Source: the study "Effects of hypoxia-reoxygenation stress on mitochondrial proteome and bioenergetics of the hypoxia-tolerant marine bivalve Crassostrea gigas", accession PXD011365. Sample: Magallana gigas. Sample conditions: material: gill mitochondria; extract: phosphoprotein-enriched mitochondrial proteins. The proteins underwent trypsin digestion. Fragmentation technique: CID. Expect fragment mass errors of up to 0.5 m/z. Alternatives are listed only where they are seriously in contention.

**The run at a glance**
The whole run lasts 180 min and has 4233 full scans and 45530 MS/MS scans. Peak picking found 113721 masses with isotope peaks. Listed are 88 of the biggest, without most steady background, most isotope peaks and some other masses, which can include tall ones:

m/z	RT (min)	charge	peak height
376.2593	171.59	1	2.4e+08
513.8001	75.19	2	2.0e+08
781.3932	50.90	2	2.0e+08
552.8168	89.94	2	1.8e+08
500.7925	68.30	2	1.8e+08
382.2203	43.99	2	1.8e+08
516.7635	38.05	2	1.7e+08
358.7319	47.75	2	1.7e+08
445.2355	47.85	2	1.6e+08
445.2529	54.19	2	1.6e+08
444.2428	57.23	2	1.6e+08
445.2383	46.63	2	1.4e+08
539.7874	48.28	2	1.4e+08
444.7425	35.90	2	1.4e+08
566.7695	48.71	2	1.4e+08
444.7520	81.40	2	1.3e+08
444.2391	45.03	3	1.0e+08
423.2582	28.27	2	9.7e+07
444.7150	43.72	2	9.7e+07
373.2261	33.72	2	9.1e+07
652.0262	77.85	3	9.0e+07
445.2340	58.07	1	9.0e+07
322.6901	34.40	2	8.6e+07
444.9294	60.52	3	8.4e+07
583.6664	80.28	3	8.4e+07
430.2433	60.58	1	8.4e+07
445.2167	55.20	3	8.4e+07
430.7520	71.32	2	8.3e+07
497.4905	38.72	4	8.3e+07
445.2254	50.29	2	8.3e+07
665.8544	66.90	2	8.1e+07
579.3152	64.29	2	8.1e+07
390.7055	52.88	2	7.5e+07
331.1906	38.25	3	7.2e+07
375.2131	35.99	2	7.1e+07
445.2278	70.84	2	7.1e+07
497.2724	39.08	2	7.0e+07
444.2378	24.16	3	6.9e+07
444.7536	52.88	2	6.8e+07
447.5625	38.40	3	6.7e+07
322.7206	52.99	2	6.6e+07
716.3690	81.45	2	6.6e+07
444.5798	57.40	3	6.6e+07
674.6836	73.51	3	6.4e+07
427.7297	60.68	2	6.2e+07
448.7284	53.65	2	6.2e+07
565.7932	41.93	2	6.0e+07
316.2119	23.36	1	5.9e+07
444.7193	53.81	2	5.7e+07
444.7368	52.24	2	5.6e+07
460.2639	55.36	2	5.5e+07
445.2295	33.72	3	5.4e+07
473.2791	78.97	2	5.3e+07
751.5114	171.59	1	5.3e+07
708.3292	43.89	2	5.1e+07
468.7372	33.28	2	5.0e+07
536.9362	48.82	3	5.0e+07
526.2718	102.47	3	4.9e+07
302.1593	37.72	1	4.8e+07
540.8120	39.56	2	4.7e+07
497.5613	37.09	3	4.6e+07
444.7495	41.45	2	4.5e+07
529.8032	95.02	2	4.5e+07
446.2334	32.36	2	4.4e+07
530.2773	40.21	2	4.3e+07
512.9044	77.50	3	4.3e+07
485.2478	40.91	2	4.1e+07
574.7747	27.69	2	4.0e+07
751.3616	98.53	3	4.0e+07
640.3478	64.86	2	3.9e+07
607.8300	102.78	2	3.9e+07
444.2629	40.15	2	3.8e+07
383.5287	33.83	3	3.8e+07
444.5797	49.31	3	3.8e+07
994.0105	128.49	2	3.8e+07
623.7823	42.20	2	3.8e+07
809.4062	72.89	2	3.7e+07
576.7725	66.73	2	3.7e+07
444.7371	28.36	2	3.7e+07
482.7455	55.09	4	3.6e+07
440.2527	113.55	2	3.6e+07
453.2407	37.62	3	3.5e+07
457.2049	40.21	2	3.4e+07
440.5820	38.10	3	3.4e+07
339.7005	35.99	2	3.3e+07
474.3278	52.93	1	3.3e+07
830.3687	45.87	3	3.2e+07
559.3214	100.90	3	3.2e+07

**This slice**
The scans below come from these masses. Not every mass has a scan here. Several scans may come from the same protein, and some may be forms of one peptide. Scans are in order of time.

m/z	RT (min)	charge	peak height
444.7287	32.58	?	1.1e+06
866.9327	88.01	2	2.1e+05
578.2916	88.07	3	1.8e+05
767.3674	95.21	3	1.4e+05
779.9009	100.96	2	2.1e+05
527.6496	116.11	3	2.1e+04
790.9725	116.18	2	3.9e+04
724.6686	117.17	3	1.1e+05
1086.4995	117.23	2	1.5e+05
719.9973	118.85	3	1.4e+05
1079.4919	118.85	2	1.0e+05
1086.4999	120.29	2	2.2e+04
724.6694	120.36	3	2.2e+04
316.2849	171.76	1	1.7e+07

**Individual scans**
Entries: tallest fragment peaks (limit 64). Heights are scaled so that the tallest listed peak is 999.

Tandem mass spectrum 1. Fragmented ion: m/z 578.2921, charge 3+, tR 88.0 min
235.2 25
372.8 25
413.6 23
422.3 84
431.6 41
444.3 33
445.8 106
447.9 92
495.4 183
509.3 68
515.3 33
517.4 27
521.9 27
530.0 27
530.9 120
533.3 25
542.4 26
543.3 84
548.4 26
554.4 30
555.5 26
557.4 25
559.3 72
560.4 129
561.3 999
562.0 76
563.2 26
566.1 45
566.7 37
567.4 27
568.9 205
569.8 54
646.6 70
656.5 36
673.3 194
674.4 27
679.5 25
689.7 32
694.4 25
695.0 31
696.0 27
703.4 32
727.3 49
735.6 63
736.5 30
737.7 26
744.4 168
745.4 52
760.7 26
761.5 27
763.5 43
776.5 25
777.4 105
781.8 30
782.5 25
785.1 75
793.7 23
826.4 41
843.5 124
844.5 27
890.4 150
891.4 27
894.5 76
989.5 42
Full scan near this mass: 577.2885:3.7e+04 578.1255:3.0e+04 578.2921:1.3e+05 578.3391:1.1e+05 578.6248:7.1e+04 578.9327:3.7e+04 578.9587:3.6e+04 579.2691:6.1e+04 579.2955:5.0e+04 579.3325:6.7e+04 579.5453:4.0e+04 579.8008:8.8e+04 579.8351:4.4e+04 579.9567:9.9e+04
Annotation: y4 444.3 | y5 559.3 | y6 673.3 | y7 744.4 | y8 843.5 | y8++ 422.3 | b7 777.4 | b8 890.4 | b8++ 445.8 | b9 989.5 | b9++ 495.4 | b10++ 530.9 | y6 M+1 674.4 | y8 M+1 844.5 | b8 M+1 891.4
Possible sequences:
1. VSGVEC[Propionamide]MIVANDPTVK	55%
From: methylcrotonoyl-CoA carboxylase (A0A8W8P480, Magallana gigas), if the peptide is right

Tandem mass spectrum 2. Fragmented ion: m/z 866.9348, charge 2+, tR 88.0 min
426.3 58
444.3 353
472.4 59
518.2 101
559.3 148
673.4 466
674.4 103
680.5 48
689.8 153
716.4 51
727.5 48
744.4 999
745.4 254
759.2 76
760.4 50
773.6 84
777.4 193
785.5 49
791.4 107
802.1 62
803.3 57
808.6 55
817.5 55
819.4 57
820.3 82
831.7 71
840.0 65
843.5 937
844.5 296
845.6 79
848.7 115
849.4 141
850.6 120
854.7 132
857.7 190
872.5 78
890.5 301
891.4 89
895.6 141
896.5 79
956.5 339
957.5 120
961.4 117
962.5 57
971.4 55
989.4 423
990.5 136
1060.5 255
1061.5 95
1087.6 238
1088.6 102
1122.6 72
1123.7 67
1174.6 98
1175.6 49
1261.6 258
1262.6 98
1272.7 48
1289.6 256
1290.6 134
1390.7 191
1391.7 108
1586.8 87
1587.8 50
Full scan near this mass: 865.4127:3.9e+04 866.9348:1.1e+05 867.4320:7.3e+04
Annotation: y4 444.3 | y5 559.3 | y6 673.4 | y7 744.4 | y8 843.5 | y9 956.5 | y10 1087.6 | y11 1261.6 | y12 1390.7 | y15++ 817.5 | b5 472.4 | b7 777.4 | b8 890.5 | b9 989.4 | b10 1060.5 | b11 1174.6 | b12 1289.6 | b15 1586.8 | y4-H2O 426.3 | y7-NH3 727.5 | b7-H2O 759.2 | b8-H2O 872.5 | b9-H2O 971.4 | b12-NH3 1272.7 | y6 M+1 674.4 | y8 M+1 844.5 | b8 M+1 891.4 | y9 M+1 957.5 | b9 M+1 990.5 | b10 M+1 1061.5 | y10 M+1 1088.6 | b11 M+1 1175.6 | y11 M+1 1262.6 | b12 M+1 1290.6 | y12 M+1 1391.7 | b15 M+1 1587.8
Possible sequences:
1. VSGVEC[Propionamide]MIVANDPTVK	90%
From: methylcrotonoyl-CoA carboxylase (A0A8W8P480, Magallana gigas)

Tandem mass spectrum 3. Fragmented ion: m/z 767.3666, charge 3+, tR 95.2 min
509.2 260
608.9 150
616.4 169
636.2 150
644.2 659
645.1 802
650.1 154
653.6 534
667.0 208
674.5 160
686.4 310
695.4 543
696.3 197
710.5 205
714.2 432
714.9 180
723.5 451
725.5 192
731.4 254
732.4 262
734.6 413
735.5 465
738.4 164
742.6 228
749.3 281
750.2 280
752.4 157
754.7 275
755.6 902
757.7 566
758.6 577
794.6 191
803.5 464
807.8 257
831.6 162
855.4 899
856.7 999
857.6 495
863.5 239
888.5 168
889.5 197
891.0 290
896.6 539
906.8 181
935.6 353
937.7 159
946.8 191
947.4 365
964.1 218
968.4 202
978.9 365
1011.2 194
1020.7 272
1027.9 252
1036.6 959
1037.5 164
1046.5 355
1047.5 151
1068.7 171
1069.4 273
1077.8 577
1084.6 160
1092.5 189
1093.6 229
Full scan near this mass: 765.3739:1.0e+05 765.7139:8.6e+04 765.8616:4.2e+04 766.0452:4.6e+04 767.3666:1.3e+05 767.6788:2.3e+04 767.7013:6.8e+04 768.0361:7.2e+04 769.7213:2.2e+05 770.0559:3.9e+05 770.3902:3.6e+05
Annotation: none
Possible sequences: no confident match

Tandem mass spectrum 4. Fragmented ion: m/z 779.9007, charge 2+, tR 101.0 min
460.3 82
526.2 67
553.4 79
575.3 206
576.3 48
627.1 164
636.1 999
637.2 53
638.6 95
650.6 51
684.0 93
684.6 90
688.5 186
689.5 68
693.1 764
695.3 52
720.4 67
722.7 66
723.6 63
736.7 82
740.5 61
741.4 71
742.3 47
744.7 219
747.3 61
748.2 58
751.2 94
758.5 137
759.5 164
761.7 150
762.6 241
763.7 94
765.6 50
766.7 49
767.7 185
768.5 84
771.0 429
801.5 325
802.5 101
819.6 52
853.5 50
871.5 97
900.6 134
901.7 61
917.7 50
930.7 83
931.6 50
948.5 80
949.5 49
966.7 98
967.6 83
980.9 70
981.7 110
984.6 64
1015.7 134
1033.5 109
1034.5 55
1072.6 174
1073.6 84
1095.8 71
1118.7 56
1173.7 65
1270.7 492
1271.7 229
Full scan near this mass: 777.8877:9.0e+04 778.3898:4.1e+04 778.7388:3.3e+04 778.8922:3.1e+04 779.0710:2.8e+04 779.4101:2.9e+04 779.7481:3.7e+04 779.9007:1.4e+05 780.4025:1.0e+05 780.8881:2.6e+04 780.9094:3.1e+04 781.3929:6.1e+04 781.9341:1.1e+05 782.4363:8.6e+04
Annotation: y4 460.3 | y5 575.3 | y6 688.5 | y7 801.5 | y8 900.6 | y9 1015.7 | y10 1072.6 | y11 1173.7 | y12 1270.7 | y12++ 636.1 | y13++ 693.1 | y14++ 736.7 | b8 758.5 | b9 871.5 | b10 984.6 | y12-H2O++ 627.1 | y13-H2O++ 684.0 | b6-H2O 526.2 | b8-NH3 741.4 | b9-H2O 853.5 | prec-H2O++ 771.0 | y5 M+1 576.3 | y6 M+1 689.5 | y7 M+1 802.5 | y8 M+1 901.7 | y10 M+1 1073.6 | y12 M+1 1271.7
Possible sequences:
1. SSNPTGDVLLDEALK	99%
From: Golgi phosphoprotein 3 (CGI_10003477, K1QHN9, Magallana gigas)

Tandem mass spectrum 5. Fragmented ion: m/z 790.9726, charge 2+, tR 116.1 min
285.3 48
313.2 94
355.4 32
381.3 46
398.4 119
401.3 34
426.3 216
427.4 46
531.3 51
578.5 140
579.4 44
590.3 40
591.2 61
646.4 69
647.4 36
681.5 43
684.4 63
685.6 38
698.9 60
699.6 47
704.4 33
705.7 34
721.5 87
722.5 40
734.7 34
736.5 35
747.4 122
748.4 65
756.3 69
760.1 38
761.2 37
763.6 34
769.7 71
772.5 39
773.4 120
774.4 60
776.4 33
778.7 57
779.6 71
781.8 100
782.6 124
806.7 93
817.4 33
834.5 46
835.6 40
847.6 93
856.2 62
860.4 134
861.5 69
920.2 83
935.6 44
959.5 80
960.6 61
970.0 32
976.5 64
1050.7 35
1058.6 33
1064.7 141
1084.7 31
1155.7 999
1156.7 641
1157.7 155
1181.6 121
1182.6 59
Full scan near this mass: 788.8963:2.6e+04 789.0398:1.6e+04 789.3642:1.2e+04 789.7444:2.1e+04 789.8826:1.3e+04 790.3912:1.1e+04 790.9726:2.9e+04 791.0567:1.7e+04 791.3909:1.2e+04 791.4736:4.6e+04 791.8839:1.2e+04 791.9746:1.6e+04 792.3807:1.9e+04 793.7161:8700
Annotation: y5 531.3 | y6 646.4 | y7 747.4 | y8 860.4 | y9 959.5 | y10 1058.6 | y11 1155.7 | y11++ 578.5 | b4 313.2 | b5 426.3 | b8 721.5 | b9 834.5 | b10 935.6 | b11 1050.7 | a4 285.3 | a5 398.4 | prec-H2O++ 781.8 | y6 M+1 647.4 | b8 M+1 722.5 | y7 M+1 748.4 | y8 M+1 861.5 | y9 M+1 960.6 | y11 M+1 1156.7
Possible sequences:
1. IAAGLPVVITDSGLVR	99%
From: JmjC domain-containing protein (A0A8W8HU87, Magallana gigas)

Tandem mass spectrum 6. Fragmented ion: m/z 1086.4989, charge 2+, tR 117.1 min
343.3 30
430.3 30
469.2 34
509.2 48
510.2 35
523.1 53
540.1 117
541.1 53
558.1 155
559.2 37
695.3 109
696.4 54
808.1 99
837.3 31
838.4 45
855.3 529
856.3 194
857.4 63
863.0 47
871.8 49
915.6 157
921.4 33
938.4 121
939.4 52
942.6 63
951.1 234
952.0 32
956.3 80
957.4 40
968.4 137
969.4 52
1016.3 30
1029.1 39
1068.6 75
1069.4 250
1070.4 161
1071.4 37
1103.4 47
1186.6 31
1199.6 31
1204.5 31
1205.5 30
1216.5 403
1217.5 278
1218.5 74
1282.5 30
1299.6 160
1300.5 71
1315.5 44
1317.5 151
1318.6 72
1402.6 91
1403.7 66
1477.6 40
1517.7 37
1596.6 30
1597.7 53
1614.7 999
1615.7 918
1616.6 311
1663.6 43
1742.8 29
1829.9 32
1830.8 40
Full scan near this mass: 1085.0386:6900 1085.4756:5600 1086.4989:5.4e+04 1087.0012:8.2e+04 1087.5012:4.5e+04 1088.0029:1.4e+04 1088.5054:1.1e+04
Annotation: none
Possible sequences: unknown

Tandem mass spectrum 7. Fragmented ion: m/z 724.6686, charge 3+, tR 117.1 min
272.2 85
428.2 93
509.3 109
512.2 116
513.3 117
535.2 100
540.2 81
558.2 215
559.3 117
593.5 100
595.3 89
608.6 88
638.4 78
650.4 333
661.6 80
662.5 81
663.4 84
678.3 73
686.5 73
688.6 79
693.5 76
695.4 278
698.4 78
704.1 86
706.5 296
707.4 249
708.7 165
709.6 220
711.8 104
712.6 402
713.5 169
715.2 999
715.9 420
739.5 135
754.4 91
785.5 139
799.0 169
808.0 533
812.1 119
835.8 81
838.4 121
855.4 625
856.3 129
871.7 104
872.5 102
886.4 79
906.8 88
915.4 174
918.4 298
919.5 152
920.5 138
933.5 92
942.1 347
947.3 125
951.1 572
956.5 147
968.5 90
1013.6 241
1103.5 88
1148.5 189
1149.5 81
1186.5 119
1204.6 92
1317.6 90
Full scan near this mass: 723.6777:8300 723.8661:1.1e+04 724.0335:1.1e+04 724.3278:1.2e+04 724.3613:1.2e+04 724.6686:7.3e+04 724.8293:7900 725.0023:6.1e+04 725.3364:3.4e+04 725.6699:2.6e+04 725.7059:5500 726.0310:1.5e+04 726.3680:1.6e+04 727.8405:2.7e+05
Annotation: none
Possible sequences: no confident match

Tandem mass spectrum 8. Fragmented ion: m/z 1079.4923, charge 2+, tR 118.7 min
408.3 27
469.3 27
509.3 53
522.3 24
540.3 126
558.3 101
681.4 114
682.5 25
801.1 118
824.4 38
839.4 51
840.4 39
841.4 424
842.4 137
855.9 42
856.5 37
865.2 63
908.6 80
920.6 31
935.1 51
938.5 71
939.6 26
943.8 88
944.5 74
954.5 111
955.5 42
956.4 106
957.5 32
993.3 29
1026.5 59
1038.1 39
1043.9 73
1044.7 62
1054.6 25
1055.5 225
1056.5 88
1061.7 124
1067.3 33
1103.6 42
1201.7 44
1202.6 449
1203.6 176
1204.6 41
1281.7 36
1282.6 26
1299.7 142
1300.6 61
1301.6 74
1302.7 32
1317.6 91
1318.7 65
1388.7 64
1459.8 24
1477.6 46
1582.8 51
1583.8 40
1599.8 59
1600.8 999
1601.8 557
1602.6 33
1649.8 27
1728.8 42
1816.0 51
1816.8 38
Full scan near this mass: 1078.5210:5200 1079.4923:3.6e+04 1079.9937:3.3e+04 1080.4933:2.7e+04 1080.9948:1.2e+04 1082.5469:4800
Annotation: y3 408.3 | y4 509.3 | y6 681.4 | y7 841.4 | y8 954.5 | y9 1055.5 | y10 1202.6 | y11 1301.6 | y12 1388.7 | y14 1600.8 | y14++ 801.1 | y15 1728.8 | y15++ 865.2 | y16 1816.0 | y16++ 908.6 | y17++ 943.8 | b6 558.3 | b10 956.4 | b11 1103.6 | b12 1204.6 | b13 1317.6 | b14 1477.6 | b16 1649.8 | y7-NH3 824.4 | y14-H2O 1582.8 | b6-H2O 540.3 | b9-H2O 839.4 | b10-H2O 938.5 | b13-H2O 1299.7 | b14-H2O 1459.8 | y6 M+1 682.5 | y7 M+1 842.4 | y8 M+1 955.5 | b10 M+1 957.5 | y9 M+1 1056.5 | y10 M+1 1203.6 | y11 M+1 1302.7 | b13 M+1 1318.7 | y14 M+1 1601.8 | y16 M+1 1816.8
Possible sequences:
1. DGVASQPDSVFTIC[Carbamidomethyl]GDTFNK	99%
From: LRAT domain-containing protein (A0A8W8L4B6, Magallana gigas)

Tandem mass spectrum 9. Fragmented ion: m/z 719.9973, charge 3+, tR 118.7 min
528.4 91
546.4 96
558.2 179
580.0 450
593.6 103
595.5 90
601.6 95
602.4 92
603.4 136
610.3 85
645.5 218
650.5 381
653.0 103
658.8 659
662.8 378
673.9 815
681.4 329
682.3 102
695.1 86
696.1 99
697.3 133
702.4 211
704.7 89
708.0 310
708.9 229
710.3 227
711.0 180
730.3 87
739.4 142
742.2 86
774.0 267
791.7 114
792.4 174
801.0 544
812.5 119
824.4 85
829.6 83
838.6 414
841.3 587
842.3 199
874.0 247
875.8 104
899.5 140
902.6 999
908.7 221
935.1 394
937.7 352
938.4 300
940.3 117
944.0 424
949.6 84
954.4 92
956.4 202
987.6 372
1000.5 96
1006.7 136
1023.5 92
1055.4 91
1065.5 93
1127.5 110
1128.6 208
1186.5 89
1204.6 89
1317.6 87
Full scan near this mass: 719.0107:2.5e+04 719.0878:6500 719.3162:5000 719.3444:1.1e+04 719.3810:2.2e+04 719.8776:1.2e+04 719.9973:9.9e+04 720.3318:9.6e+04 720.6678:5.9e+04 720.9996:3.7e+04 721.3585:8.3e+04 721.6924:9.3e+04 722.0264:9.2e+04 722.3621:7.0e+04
Same neutral mass as scan 8, in a different charge state and at about the same time. Recurring here: that scan's b13, y6, y7, y8, y9, y14++, y16++ and y17++.
Annotation: y6 681.4 | y7 841.3 | y8 954.4 | y9 1055.4 | y9++ 528.4 | y10++ 601.6 | y12++ 695.1 | y14++ 801.0 | y16++ 908.7 | y17++ 944.0 | b6 558.2 | b10 956.4 | b12 1204.6 | b13 1317.6 | b14++ 739.4 | b17++ 875.8 | b18++ 949.6 | b19++ 1006.7 | b13-H2O++ 650.5 | y6 M+1 682.3 | y7 M+1 842.3
Possible sequences:
1. DGVASQPDSVFTIC[Carbamidomethyl]GDTFNK	90%
From: LRAT domain-containing protein (A0A8W8L4B6, Magallana gigas)

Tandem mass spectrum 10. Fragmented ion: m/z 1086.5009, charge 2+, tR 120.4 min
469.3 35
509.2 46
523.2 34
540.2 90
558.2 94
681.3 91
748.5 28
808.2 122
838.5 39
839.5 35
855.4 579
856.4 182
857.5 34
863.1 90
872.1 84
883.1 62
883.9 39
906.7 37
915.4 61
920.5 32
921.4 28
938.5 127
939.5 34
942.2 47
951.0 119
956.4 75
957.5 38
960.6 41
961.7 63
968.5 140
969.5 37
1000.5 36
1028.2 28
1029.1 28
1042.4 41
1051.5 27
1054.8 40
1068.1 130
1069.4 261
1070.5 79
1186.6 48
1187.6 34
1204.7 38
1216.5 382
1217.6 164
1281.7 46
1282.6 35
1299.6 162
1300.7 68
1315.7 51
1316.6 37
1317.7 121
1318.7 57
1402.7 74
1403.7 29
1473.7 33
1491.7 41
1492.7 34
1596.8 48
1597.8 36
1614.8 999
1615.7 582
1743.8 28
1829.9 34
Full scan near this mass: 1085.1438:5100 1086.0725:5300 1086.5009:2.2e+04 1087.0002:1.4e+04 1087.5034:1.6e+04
Relative to scan 9, this peptide measures about 14.02 Da heavier. The peaks in common include that scan's b6, b10, b12, b13 and y6. Moved by the same mass, divided by the ion's charge: that scan's y7 to 855.4, y8 to 968.5, y9 to 1069.4, y14++ to 808.2, y16++ to 915.4.
Annotation: y4 509.2 | y6 681.3 | y7 855.4 | y8 968.5 | y9 1069.4 | y10 1216.5 | y11 1315.7 | y12 1402.7 | y14 1614.8 | y14++ 808.2 | y15++ 872.1 | y16 1829.9 | y16++ 915.4 | y17++ 951.0 | y18++ 1000.5 | b6 558.2 | b10 956.4 | b12 1204.7 | b13 1317.7 | b14 1491.7 | y9-H2O 1051.5 | y14-H2O 1596.8 | y15-H2O++ 863.1 | b6-H2O 540.2 | b10-H2O 938.5 | b12-H2O 1186.6 | b13-H2O 1299.6 | b14-H2O 1473.7 | y7 M+1 856.4 | b10 M+1 957.5 | y8 M+1 969.5 | y9 M+1 1070.5 | y10 M+1 1217.6 | y11 M+1 1316.6 | b13 M+1 1318.7 | y12 M+1 1403.7 | b14 M+1 1492.7 | y14 M+1 1615.7
Possible sequences:
1. DGVASQPDSVFTIC[Propionamide]GDTFNK	90%
From: LRAT domain-containing protein (A0A8W8L4B6, Magallana gigas)

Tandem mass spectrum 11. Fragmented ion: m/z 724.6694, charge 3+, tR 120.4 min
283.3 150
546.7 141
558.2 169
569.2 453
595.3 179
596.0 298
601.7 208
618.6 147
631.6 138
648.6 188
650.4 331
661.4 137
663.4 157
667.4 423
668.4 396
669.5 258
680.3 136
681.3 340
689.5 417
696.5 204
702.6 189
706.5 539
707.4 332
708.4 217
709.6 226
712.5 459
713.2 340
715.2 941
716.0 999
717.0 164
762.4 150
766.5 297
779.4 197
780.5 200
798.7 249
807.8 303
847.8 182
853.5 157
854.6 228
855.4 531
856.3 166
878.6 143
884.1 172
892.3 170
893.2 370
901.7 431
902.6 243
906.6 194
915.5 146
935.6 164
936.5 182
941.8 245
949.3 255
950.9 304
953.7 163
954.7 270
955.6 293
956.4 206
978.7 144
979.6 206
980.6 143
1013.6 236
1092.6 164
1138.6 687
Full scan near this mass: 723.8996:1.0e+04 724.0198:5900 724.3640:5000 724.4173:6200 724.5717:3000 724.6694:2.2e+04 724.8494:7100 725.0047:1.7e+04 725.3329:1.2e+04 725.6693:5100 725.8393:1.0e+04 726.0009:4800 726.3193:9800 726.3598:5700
Annotation: y6 681.3 | y7 855.4 | y14++ 807.8 | y16++ 915.5 | y17++ 950.9 | b6 558.2 | b19++ 1013.6 | b13-H2O++ 650.4 | y7 M+1 856.3
Possible sequences:
1. DGVASQPDSVFTIC[Propionamide]GDTFNK	40%
From: LRAT domain-containing protein (A0A8W8L4B6, Magallana gigas), if the peptide is right

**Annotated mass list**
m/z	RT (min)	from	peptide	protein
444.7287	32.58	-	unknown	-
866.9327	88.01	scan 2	VSGVEC[Propionamide]MIVANDPTVK	methylcrotonoyl-CoA carboxylase (A0A8W8P480)
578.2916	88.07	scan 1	VSGVEC[Propionamide]MIVANDPTVK (uncertain)	methylcrotonoyl-CoA carboxylase (A0A8W8P480), if the peptide is right
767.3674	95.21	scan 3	unknown	-
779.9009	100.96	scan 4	SSNPTGDVLLDEALK	Golgi phosphoprotein 3 (K1QHN9)
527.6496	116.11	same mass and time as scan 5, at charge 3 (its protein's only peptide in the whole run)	IAAGLPVVITDSGLVR	JmjC domain-containing protein (A0A8W8HU87) (rests on one peptide)
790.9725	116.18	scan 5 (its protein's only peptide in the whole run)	IAAGLPVVITDSGLVR	JmjC domain-containing protein (A0A8W8HU87) (rests on one peptide)
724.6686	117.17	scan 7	unknown	-
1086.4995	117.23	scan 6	unknown	-
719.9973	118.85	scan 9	DGVASQPDSVFTIC[Carbamidomethyl]GDTFNK	LRAT domain-containing protein (A0A8W8L4B6)
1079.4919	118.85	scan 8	DGVASQPDSVFTIC[Carbamidomethyl]GDTFNK	LRAT domain-containing protein (A0A8W8L4B6)
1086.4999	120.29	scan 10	DGVASQPDSVFTIC[Propionamide]GDTFNK	LRAT domain-containing protein (A0A8W8L4B6)
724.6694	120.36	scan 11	DGVASQPDSVFTIC[Propionamide]GDTFNK (only a guess)	LRAT domain-containing protein (A0A8W8L4B6), if the peptide is right
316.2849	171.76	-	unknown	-